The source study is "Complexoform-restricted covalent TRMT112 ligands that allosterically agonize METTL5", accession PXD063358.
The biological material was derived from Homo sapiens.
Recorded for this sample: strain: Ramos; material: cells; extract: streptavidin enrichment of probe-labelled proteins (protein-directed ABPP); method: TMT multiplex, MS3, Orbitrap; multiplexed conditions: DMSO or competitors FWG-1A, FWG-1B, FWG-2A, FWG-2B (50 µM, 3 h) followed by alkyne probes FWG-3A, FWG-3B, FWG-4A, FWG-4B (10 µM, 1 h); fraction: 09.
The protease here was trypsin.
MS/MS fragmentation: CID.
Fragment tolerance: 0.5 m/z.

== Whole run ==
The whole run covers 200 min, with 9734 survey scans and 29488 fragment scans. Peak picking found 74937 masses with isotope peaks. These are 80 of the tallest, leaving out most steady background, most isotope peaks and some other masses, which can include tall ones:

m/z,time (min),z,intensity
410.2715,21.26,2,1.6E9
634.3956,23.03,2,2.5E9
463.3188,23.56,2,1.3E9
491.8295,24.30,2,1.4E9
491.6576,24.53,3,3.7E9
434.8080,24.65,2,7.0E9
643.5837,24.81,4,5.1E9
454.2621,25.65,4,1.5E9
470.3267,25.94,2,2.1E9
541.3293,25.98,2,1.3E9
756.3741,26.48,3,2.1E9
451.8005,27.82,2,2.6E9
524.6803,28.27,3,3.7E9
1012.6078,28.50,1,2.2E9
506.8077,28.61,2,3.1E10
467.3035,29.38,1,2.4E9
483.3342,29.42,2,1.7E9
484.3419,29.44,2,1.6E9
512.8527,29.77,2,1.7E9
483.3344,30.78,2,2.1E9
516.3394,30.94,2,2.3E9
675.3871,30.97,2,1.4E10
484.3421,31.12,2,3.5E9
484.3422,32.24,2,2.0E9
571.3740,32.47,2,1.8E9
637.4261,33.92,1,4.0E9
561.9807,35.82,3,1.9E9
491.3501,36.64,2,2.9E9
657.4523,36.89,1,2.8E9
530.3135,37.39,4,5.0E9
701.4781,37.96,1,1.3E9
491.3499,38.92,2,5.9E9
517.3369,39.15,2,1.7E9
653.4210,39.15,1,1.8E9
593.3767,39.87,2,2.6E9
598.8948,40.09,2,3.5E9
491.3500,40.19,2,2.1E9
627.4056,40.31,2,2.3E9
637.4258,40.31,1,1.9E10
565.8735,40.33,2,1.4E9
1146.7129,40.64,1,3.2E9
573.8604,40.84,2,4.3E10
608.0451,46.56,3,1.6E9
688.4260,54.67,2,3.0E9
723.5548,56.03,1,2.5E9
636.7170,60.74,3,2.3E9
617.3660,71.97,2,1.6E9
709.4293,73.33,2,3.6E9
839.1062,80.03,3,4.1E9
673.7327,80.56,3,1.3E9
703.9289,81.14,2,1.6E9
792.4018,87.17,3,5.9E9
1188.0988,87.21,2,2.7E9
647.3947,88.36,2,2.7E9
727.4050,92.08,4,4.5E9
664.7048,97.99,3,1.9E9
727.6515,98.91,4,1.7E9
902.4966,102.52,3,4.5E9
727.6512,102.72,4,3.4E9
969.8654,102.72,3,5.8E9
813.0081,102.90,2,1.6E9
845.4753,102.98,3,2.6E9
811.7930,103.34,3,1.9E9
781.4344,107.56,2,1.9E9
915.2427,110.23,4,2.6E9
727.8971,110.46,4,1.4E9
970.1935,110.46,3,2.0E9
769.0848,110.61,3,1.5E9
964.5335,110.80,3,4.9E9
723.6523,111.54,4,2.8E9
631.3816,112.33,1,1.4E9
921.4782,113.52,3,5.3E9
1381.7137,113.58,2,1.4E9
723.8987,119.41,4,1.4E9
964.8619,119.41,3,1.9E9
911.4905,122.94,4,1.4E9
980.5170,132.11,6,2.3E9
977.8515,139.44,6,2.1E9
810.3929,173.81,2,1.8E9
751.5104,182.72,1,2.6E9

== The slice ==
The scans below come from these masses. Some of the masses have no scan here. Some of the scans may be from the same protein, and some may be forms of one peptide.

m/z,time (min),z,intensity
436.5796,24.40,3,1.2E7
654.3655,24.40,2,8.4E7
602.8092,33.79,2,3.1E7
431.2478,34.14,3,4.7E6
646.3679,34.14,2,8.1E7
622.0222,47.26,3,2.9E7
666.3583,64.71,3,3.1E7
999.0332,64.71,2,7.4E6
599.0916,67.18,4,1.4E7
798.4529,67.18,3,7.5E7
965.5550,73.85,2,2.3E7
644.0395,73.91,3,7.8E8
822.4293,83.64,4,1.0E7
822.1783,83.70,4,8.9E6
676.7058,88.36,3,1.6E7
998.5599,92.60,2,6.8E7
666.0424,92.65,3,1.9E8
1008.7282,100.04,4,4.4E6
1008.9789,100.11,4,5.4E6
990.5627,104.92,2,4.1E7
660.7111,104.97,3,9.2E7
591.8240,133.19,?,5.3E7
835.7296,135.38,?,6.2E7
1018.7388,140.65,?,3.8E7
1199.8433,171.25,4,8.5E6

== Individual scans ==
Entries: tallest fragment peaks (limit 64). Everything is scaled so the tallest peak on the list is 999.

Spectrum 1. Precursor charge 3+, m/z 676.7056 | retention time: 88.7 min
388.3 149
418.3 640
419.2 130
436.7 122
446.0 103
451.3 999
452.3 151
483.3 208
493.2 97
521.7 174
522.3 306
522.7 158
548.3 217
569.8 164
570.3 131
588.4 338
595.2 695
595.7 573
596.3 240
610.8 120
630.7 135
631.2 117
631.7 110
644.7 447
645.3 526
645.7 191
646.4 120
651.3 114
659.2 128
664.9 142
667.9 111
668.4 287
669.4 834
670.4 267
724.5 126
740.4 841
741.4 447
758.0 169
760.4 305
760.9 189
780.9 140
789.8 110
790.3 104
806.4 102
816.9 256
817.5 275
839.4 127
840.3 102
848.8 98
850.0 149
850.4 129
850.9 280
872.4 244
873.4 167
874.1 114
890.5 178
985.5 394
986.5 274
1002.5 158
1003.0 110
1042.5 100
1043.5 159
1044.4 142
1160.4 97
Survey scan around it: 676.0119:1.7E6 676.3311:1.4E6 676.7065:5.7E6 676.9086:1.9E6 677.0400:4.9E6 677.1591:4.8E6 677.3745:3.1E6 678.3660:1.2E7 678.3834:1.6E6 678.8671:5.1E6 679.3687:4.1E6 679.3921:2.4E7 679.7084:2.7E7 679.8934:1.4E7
Rank 1: (+304.21)-LPGGNEIGM(+15.99)VAW(+31.99)K(+304.21)
Certainty: probable
Labelled peaks: 418.3 [b1]; 419.2 [b1 iso1]; 436.7 [b6++]; 451.3 [y1]; 452.3 [y1 iso1]; 493.2 [b7++]; 522.3 [y6++ or b8++]; 595.2 [b9++]; 645.3 [b10++]; 651.3 [y2-H2O]; 669.4 [y2]; 670.4 [y2 iso1]; 740.4 [y3]; 741.4 [y3 iso1]; 839.4 [y4]; 872.4 [b6]; 873.4 [b6 iso1]; 985.5 [b7]; 986.5 [y5]; 1042.5 [b8]; 1043.5 [y6]

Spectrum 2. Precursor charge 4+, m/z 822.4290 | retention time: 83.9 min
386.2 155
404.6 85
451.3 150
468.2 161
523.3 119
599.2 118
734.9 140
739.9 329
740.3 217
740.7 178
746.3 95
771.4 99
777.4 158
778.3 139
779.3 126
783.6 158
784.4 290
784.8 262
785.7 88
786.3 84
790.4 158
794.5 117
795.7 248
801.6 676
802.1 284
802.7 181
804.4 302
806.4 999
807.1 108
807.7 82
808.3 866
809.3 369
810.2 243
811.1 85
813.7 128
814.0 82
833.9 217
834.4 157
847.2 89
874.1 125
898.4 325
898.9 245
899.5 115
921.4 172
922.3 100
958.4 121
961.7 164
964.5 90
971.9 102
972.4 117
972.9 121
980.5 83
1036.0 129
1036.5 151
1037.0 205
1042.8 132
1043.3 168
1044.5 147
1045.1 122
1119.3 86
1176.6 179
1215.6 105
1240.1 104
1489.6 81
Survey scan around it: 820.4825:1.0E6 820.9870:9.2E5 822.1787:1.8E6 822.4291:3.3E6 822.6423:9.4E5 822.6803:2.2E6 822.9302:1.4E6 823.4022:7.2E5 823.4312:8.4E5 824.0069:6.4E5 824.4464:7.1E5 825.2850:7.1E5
Rank 1: (+304.21)-QLK(+304.21)DNTC(+57.02)VVEFQFM(+15.99)LPTSHPNR at M+1
Certainty: probable
Labelled peaks: 386.2 [y3]; 523.3 [y4]; 734.9 [b7++]; 746.3 [y12++]; 784.4 [b8++]; 790.4 [y7-H2O]; 801.6 [y13-H2O++]; 808.3 [y7]; 809.3 [y7 iso1]; 833.9 [b9++]; 898.4 [b10++]; 921.4 [y8]; 922.3 [y8 iso1]; 961.7 [b3-NH3 or b19-H2O+++]; 972.4 [b11++]; 1036.5 [b12++]; 1215.6 [y10]; 1240.1 [b15++]

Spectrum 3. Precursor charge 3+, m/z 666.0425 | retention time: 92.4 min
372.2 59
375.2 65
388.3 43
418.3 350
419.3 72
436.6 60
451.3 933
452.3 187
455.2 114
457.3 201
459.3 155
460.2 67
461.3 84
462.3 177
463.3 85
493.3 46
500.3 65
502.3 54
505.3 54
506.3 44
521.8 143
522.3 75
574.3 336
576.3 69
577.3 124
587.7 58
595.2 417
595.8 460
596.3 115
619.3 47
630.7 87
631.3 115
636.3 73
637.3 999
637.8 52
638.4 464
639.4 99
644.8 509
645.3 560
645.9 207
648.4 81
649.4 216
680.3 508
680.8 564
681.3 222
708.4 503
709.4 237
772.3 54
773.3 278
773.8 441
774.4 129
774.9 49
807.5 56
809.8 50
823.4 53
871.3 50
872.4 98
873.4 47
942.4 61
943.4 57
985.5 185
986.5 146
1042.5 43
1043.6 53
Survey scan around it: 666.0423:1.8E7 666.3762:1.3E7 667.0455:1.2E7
Compared with scan 1, this peptide measures about 31.99 Da lighter. The peaks in common include scan 1's b1, b6, b7, b7++, b8, b10++ and y1. Moved by the same mass: that scan's y2 to 637.3, y3 to 708.4, y4 to 807.5.
Rank 1: (+304.21)-LPGGNEIGM(+15.99)VAWK(+304.21)
Certainty: confident
Labelled peaks: 418.3 [b1]; 419.3 [b1 iso1]; 451.3 [y1]; 452.3 [y1 iso1]; 493.3 [b7++]; 521.8 [b8++]; 595.8 [b9++]; 637.3 [y2]; 645.3 [b10++]; 680.8 [b11++]; 708.4 [y3]; 709.4 [y3 iso1]; 773.8 [b12++]; 807.5 [y4]; 872.4 [b6]; 873.4 [b6 iso1]; 985.5 [b7]; 986.5 [b7 iso1]; 1042.5 [b8]

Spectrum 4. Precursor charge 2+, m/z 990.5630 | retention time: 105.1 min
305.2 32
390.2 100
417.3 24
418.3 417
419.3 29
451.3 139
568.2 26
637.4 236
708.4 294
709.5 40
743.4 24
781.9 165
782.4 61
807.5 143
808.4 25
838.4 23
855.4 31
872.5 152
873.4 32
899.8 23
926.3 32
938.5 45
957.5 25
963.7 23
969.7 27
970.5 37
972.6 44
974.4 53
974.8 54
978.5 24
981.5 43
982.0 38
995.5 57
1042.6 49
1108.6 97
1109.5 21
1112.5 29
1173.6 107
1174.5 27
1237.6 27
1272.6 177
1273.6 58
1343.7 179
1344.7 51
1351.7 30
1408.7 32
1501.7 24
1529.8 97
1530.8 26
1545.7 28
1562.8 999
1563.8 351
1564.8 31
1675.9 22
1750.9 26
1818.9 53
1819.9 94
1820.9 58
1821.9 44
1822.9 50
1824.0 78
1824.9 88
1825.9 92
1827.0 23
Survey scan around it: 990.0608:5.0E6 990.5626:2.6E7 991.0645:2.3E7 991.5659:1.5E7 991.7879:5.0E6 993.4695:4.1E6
Relative to scan 3, this peptide measures about 15.99 Da lighter. Recurring here: scan 3's b1, b6, b8, y1, y2, y3 and y4.
Rank 1: (+304.21)-LPGGNEIGMVAWK(+304.21)
Certainty: confident
Labelled peaks: 390.2 [a1]; 418.3 [b1]; 419.3 [b1 iso1]; 451.3 [y1]; 637.4 [y2]; 708.4 [y3]; 709.5 [y3 iso1]; 743.4 [b5]; 781.9 [y12++]; 807.5 [y4]; 808.4 [y4 iso1]; 855.4 [b6-NH3]; 872.5 [b6]; 873.4 [b6 iso1]; 938.5 [y5]; 957.5 [a7]; 978.5 [y6-NH3]; 981.5 [precursor-H2O++]; 995.5 [y6]; 1042.6 [b8]; 1108.6 [y7]; 1109.5 [y7 iso1]; 1173.6 [b9]; 1174.5 [b9 iso1]; 1237.6 [y8]; 1272.6 [b10]; 1273.6 [b10 iso1]; 1343.7 [b11]; 1344.7 [b11 iso1]; 1351.7 [y9]; 1408.7 [y10]; 1501.7 [a12]; 1529.8 [b12]; 1530.8 [b12 iso1]; 1545.7 [y12-NH3]; 1562.8 [y12]; 1563.8 [y12 iso1]

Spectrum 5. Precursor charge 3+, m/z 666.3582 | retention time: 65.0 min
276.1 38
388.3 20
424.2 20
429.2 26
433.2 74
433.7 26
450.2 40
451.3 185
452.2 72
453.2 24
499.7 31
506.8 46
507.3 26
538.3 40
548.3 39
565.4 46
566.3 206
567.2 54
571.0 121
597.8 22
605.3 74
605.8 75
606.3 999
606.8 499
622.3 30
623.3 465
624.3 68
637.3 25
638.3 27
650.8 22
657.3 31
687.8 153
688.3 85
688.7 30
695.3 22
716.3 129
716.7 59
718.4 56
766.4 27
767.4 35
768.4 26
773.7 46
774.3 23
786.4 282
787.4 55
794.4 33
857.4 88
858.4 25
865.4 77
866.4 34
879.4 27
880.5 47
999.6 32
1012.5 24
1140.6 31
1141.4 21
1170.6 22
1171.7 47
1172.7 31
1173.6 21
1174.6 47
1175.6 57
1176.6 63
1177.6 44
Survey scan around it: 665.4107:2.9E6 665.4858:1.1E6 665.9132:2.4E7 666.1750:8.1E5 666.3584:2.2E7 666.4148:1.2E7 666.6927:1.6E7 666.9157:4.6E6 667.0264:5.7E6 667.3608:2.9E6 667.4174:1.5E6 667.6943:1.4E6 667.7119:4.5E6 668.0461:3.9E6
Rank 1: (+304.21)-TAQIM(+15.99)FQAYGDK(+304.21)
Certainty: confident
Labelled peaks: 451.3 [y1]; 452.2 [y1 iso1]; 506.8 [b6++]; 548.3 [y2-H2O]; 566.3 [y2]; 567.2 [y2 iso1]; 571.0 [b7++]; 606.3 [b8++]; 623.3 [y3]; 624.3 [y3 iso1]; 687.8 [b9++ or y9-H2O++]; 716.3 [b10++]; 718.4 [b4]; 786.4 [y4]; 857.4 [y5]; 858.4 [y5 iso1]; 865.4 [b5]; 866.4 [b5 iso1]; 1012.5 [b6]; 1140.6 [b7]; 1141.4 [b7 iso1]

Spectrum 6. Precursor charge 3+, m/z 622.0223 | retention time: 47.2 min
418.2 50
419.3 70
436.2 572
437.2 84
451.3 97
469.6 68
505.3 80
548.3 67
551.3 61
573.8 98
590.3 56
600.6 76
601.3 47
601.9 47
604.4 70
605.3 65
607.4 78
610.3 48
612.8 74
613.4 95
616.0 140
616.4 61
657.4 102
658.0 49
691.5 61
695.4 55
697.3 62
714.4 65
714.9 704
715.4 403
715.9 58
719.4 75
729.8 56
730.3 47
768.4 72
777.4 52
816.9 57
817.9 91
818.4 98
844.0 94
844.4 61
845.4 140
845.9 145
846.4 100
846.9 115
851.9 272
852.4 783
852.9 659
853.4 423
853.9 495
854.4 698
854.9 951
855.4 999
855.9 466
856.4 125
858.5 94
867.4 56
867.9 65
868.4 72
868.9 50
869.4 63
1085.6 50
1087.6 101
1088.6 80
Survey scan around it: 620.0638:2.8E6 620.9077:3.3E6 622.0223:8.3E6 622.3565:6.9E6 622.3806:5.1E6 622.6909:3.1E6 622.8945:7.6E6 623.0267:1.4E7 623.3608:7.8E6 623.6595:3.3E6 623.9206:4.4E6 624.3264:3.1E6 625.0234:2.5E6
Rank 1: (+304.21)-TYQAIK(+304.21)DFNR
Certainty: probable
Labelled peaks: 418.2 [y3-H2O]; 436.2 [y3]; 437.2 [y3 iso1]; 616.0 [precursor-H2O+++]; 657.4 [b6++]; 697.3 [b3]; 714.9 [b7++]; 768.4 [b4]; 845.9 [b9++]

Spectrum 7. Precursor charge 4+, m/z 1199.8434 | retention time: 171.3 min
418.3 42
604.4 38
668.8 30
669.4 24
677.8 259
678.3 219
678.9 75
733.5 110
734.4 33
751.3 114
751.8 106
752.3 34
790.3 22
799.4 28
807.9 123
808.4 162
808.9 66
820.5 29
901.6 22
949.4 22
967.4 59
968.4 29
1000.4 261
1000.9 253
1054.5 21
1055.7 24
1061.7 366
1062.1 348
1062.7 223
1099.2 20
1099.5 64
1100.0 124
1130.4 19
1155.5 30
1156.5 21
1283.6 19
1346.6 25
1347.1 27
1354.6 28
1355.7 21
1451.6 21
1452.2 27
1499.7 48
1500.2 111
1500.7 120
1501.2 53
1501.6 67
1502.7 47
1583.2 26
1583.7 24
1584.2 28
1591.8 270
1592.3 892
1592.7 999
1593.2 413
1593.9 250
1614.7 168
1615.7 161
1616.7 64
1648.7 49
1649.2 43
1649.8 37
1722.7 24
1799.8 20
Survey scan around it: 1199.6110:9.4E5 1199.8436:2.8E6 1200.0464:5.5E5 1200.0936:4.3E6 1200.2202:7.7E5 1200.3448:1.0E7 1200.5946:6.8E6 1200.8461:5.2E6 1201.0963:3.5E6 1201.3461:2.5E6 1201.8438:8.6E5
Rank 1: (+304.21)-LWESM(+15.99)STQAFLPSPPLPSDM(+15.99)LTYTELVLDDQGQLVHMNR
Certainty: likely
Next best: (+304.21)-LWESM(+15.99)STQAFLPSPPLPSDMLTYTELVLDDQGQLVHM(+15.99)NR (unlikely)
The doubt is over which residue is modified.
Labelled peaks for the leading candidate: 418.3 [b1]; 604.4 [b2]; 677.8 [b9++]; 733.5 [b3]; 734.4 [b3 iso1]; 751.3 [y6-H2O or b10++]; 807.9 [b11++]; 820.5 [b4]; 949.4 [b5-H2O]; 967.4 [b5]; 968.4 [b5 iso1]; 1000.4 [y26+++]; 1054.5 [b6]; 1061.7 [y28+++]; 1155.5 [b7]; 1156.5 [b7 iso1]; 1283.6 [b8]; 1354.6 [b9]; 1355.7 [b9 iso1]; 1500.2 [y26++]; 1592.3 [y28++]; 1614.7 [b11]; 1615.7 [b11 iso1]

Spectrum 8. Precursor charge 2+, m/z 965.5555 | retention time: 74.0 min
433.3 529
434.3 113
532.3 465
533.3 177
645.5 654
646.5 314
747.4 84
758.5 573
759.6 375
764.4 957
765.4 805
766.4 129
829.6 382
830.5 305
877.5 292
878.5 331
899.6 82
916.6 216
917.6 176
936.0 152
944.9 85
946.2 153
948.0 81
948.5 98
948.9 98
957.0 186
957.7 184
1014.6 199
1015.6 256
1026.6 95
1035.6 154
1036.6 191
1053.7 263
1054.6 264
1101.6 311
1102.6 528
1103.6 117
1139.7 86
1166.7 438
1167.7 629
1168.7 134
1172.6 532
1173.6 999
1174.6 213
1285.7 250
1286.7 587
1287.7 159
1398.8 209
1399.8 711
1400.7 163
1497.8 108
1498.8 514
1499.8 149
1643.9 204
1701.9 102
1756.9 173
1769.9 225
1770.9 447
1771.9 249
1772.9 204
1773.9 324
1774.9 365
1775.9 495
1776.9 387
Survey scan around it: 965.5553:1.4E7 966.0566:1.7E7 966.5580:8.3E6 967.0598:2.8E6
Rank 1: (+304.21)-QVLIASHLPSYELR
Certainty: confident
Labelled peaks: 433.3 [b1]; 434.3 [b1 iso1]; 532.3 [b2]; 533.3 [b2 iso1]; 645.5 [b3]; 646.5 [b3 iso1]; 747.4 [y6-NH3]; 758.5 [b4]; 764.4 [y6]; 829.6 [b5]; 877.5 [y7]; 878.5 [b13++]; 899.6 [b6-NH3]; 916.6 [b6]; 1014.6 [y8]; 1035.6 [b7-H2O]; 1036.6 [b7-NH3]; 1053.7 [b7]; 1101.6 [y9]; 1166.7 [b8]; 1172.6 [y10]; 1285.7 [y11]; 1398.8 [y12]; 1497.8 [y13]

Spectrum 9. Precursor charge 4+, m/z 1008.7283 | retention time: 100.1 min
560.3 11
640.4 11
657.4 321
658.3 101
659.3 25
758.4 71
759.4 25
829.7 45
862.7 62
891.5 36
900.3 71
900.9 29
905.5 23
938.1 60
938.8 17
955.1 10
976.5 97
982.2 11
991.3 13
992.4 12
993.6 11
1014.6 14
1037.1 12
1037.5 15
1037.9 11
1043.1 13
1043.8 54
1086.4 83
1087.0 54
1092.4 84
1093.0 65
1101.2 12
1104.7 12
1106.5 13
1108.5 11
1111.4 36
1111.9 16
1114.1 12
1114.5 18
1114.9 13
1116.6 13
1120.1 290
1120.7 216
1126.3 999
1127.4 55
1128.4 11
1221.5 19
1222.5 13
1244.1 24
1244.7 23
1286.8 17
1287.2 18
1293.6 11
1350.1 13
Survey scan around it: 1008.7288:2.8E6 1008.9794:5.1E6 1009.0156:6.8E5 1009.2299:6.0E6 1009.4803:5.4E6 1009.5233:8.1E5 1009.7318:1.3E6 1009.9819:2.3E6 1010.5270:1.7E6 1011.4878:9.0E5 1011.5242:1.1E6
Rank 1: (+304.21)-M(+15.99)SFSSNLNHYGMTHVASVSDVLLDNSFTPPC(+57.02)QR
Certainty: possible
Next best: (+304.21)-MSFSSNLNHYGM(+15.99)THVASVSDVLLDNSFTPPC(+57.02)QR (possible)
The doubt is over which residue is modified.
Labelled peaks for the leading candidate: 657.4 [y5]; 758.4 [y6]; 759.4 [y6 iso1]; 900.3 [b22+++]; 905.5 [y7]; 976.5 [b24+++]; 1086.4 [b27-H2O+++]; 1092.4 [b27+++]; 1093.0 [b17++]; 1120.1 [b28-H2O+++]; 1126.3 [b28+++]

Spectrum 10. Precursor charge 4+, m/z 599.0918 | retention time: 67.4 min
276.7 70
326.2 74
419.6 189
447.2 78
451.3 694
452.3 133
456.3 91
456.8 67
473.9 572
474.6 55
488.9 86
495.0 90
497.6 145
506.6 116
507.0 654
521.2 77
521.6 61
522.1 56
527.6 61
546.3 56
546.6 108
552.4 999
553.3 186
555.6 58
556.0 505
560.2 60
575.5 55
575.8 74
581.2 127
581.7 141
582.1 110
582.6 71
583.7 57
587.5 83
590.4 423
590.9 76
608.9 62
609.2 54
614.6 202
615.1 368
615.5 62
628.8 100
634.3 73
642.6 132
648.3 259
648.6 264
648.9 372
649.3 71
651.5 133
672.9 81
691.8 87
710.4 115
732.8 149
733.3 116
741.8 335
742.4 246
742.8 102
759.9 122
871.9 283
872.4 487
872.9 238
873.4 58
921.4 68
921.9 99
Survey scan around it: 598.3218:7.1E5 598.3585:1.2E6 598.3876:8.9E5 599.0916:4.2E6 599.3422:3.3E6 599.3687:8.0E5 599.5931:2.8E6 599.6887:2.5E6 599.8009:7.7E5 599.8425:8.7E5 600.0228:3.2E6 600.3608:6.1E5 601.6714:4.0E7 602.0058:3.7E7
Rank 1: (+304.21)-QGPLHGM(+15.99)LINTPYVTK(+304.21)
Certainty: confident
Labelled peaks: 276.7 [y2++]; 451.3 [y1]; 452.3 [y1 iso1]; 456.3 [y5++]; 507.0 [y6++]; 552.4 [y2]; 553.3 [y2 iso1]; 587.5 [b3]; 651.5 [y3]; 691.8 [b10++]; 741.8 [b11++]; 872.4 [b13++]; 921.9 [b14++]

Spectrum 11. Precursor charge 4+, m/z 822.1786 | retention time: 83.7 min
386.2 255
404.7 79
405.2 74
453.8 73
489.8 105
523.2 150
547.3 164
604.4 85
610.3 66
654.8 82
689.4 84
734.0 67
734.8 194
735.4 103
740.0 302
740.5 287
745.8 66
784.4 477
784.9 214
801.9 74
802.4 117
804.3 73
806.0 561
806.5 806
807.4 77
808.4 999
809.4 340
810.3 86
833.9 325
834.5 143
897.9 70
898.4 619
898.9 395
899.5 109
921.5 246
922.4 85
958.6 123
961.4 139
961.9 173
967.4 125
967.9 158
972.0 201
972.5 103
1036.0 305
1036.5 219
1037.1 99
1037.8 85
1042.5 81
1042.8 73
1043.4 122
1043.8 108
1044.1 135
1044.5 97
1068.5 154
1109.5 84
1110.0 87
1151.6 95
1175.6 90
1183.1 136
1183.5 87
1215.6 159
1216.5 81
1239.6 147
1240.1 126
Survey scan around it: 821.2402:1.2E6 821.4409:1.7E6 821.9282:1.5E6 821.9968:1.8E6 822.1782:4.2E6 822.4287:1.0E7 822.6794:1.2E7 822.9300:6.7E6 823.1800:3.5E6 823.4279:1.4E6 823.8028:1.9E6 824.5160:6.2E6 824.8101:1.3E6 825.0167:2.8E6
Rank 1: (+304.21)-QLK(+304.21)DNTC(+57.02)VVEFQFM(+15.99)LPTSHPNR
Certainty: confident
Labelled peaks: 386.2 [y3]; 404.7 [y7++]; 489.8 [b3++]; 523.2 [y4]; 547.3 [b4++]; 604.4 [b5++]; 610.3 [y5]; 654.8 [b6++]; 734.8 [b7++]; 745.8 [y12++]; 784.4 [b8++]; 808.4 [y7]; 809.4 [y7 iso1]; 833.9 [b9++]; 898.4 [b10++]; 921.5 [y8]; 922.4 [y8 iso1]; 972.0 [b11++]; 1036.0 [b12++]; 1068.5 [y9]; 1110.0 [b13++]; 1183.1 [b14++]; 1215.6 [y10]; 1216.5 [y10 iso1]; 1239.6 [b15++]

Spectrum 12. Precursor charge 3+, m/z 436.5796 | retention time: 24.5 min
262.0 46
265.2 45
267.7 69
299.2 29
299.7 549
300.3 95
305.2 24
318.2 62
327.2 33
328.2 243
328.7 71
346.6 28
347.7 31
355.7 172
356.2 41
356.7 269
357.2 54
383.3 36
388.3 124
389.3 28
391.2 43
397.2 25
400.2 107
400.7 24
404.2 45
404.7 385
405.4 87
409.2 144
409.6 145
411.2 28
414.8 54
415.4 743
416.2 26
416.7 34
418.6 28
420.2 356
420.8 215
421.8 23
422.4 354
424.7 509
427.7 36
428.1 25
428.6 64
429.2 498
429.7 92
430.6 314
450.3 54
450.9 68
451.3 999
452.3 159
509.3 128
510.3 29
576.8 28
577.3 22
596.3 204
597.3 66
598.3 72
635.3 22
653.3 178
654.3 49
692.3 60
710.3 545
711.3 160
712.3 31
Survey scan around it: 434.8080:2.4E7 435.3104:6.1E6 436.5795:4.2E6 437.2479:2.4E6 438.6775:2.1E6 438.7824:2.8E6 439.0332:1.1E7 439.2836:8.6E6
Rank 1: (+304.21)-GFSGGM(+15.99)K(+304.21)
Certainty: confident
Labelled peaks: 299.7 [y2++]; 328.2 [y3++]; 355.7 [b5++]; 356.7 [y4++]; 400.2 [y5++]; 420.2 [b6-H2O++]; 429.2 [b6++]; 430.6 [precursor-H2O+++]; 451.3 [y1]; 452.3 [y1 iso1]; 509.3 [b2]; 510.3 [b2 iso1]; 596.3 [b3]; 597.3 [b3 iso1]; 598.3 [y2]; 653.3 [b4]; 654.3 [b4 iso1]; 710.3 [b5]; 711.3 [b5 iso1]

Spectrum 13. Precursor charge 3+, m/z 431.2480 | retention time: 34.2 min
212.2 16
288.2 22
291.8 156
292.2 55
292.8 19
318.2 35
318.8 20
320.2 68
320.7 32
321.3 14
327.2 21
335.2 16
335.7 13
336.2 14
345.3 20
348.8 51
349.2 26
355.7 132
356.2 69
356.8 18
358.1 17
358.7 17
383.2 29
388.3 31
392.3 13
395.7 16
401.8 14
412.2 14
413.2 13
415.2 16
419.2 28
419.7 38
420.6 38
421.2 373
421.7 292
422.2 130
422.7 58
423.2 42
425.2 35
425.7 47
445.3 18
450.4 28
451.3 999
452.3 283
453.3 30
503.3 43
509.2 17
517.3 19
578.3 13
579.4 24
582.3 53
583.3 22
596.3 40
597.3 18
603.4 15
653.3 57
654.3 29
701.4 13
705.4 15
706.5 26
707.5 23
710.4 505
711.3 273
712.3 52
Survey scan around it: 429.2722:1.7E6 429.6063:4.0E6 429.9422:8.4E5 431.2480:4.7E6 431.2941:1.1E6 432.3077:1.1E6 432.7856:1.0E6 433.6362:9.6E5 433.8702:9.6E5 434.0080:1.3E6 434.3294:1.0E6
Against scan 12, the neutral mass is about 15.99 Da lighter. Recurring here: that scan's b3, b4, b5, b5++ and y1. Moved by the same mass, divided by the ion's charge: scan 12's b6++ to 421.2, y2 to 582.3, y2++ to 291.8, y4++ to 348.8.
Rank 1: (+304.21)-GFSGGMK(+304.21)
Certainty: confident
Labelled peaks: 291.8 [y2++]; 327.2 [b4++]; 348.8 [y4++]; 355.7 [b5++]; 421.2 [b6++]; 451.3 [y1]; 452.3 [y1 iso1]; 582.3 [y2]; 583.3 [y2 iso1]; 596.3 [b3]; 597.3 [b3 iso1]; 653.3 [b4]; 654.3 [b4 iso1]; 710.4 [b5]; 711.3 [b5 iso1]

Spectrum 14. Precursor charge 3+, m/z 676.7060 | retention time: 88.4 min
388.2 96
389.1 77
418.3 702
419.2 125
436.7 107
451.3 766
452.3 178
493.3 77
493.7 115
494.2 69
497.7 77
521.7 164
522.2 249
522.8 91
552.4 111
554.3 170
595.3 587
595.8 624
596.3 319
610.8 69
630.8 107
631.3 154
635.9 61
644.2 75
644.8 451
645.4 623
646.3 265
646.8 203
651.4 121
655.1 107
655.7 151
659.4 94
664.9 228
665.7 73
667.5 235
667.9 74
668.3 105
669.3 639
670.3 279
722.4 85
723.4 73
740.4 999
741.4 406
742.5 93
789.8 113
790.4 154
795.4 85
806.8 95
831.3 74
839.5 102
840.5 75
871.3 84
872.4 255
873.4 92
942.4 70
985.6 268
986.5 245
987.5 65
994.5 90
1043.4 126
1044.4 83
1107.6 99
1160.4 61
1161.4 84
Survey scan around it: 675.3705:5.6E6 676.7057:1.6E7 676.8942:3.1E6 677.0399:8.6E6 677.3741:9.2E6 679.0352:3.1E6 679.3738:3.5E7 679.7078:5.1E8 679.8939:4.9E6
Same precursor as scan 1 and at about the same time. The peaks in common include scan 1's b7++, b10++, y1, y2, y3, y4, y5 and y6.
Rank 1: (+304.21)-LPGGNEIGM(+15.99)VAW(+31.99)K(+304.21)
Certainty: probable
Labelled peaks: 418.3 [b1]; 419.2 [b1 iso1]; 436.7 [b6++]; 451.3 [y1]; 452.3 [y1 iso1]; 493.3 [b7++]; 521.7 [b8++]; 595.8 [b9++]; 635.9 [b10-H2O++]; 644.8 [b10++]; 651.4 [y2-H2O]; 669.3 [y2]; 670.3 [y2 iso1]; 722.4 [y3-H2O]; 740.4 [y3]; 741.4 [y3 iso1]; 839.5 [y4]; 872.4 [b6]; 873.4 [b6 iso1]; 985.6 [b7]; 986.5 [y5]; 987.5 [y5 iso1]; 1043.4 [y6]; 1044.4 [y6 iso1]

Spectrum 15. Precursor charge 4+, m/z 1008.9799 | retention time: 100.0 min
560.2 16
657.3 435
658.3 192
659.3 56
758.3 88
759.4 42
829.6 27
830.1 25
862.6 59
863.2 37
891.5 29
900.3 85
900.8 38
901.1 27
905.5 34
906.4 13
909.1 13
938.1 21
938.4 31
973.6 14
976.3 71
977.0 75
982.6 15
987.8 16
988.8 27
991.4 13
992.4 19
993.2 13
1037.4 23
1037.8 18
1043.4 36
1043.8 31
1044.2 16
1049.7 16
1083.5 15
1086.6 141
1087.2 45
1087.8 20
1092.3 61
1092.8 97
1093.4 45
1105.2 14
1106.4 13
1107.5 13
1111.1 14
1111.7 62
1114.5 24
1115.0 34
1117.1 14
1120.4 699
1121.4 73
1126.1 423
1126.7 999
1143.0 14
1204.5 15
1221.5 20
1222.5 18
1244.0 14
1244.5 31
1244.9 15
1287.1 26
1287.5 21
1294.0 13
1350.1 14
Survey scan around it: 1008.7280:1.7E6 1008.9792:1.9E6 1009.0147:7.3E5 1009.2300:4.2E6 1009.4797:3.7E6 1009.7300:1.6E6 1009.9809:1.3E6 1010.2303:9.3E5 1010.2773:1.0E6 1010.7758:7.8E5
Rank 1: (+304.21)-M(+15.99)SFSSNLNHYGMTHVASVSDVLLDNSFTPPC(+57.02)QR at M+1
Certainty: likely
Next best: (+304.21)-MSFSSNLNHYGM(+15.99)THVASVSDVLLDNSFTPPC(+57.02)QR at M+1 (unlikely)
The doubt is over which residue is modified.
Labelled peaks for the leading candidate: 657.3 [y5]; 758.3 [y6]; 759.4 [y6 iso1]; 900.3 [b22+++]; 905.5 [y7]; 906.4 [y7 iso1]; 1092.8 [b17++]; 1126.1 [b28+++]

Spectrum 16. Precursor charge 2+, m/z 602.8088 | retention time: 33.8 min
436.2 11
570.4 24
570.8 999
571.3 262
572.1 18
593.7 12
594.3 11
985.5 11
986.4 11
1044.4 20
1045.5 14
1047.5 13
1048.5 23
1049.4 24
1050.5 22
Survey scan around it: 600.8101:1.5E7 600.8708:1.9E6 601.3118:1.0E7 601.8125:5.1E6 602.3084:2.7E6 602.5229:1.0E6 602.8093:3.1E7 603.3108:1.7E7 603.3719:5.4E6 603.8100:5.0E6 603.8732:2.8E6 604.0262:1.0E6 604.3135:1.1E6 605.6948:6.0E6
Rank 1: (+304.21)-MGGM(+15.99)VSFR
Certainty: possible
Next best: (+304.21)-M(+15.99)GGMVSFR (unlikely)
The doubt is over which residue is modified.
Labelled peaks for the leading candidate: 436.2 [b1]

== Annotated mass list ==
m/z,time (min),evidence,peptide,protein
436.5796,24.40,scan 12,(+304.21)-GFSGGM(+15.99)K(+304.21),ACACA (or a close relative)
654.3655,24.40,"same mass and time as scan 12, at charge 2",(+304.21)-GFSGGM(+15.99)K(+304.21),ACACA (or a close relative)
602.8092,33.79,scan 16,(+304.21)-MGGM(+15.99)VSFR (uncertain),"ACACA, if the peptide is right"
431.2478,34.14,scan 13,(+304.21)-GFSGGMK(+304.21),ACACA (or a close relative)
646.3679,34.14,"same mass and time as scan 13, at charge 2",(+304.21)-GFSGGMK(+304.21),ACACA (or a close relative)
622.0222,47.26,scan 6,(+304.21)-TYQAIK(+304.21)DFNR,ACACA
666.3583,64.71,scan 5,(+304.21)-TAQIM(+15.99)FQAYGDK(+304.21),ACACA
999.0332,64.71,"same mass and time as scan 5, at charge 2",(+304.21)-TAQIM(+15.99)FQAYGDK(+304.21),ACACA
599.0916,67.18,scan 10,(+304.21)-QGPLHGM(+15.99)LINTPYVTK(+304.21),ACACA
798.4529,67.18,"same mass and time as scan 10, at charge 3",(+304.21)-QGPLHGM(+15.99)LINTPYVTK(+304.21),ACACA
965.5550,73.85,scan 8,(+304.21)-QVLIASHLPSYELR,ACACA
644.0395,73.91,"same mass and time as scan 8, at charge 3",(+304.21)-QVLIASHLPSYELR,ACACA
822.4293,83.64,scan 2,(+304.21)-QLK(+304.21)DNTC(+57.02)VVEFQFM(+15.99)LPTSHPNR at M+1,ACACA
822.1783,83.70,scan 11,(+304.21)-QLK(+304.21)DNTC(+57.02)VVEFQFM(+15.99)LPTSHPNR,ACACA
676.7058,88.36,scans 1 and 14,(+304.21)-LPGGNEIGM(+15.99)VAW(+31.99)K(+304.21),ACACA
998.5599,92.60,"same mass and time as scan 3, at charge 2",(+304.21)-LPGGNEIGM(+15.99)VAWK(+304.21),ACACA
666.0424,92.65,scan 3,(+304.21)-LPGGNEIGM(+15.99)VAWK(+304.21),ACACA
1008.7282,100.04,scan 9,(+304.21)-M(+15.99)SFSSNLNHYGMTHVASVSDVLLDNSFTPPC(+57.02)QR (site uncertain),ACACA
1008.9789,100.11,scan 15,(+304.21)-M(+15.99)SFSSNLNHYGMTHVASVSDVLLDNSFTPPC(+57.02)QR at M+1 (site uncertain),ACACA
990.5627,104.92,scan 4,(+304.21)-LPGGNEIGMVAWK(+304.21),ACACA
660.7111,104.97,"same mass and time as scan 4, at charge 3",(+304.21)-LPGGNEIGMVAWK(+304.21),ACACA
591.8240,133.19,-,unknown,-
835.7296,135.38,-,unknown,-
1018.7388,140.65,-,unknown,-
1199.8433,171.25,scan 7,(+304.21)-LWESM(+15.99)STQAFLPSPPLPSDM(+15.99)LTYTELVLDDQGQLVHMNR (site uncertain),ACACA

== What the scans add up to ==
- Scans 1, 2, 3, 4, 5, 6, 7, 8, 9, 10, 11, 12, 13, 14 and 15: 9 peptides of Acetyl-CoA carboxylase 1 (ACACA, Q13085). These scans cover residues 1083-1096, 1170-1191, 1200-1232, 1553-1580, 1612-1663, 2026-2035 and 2048-2054 of its 2346 residues. 1 of the peptides could also come from a close relative. Scan 16 may belong here too.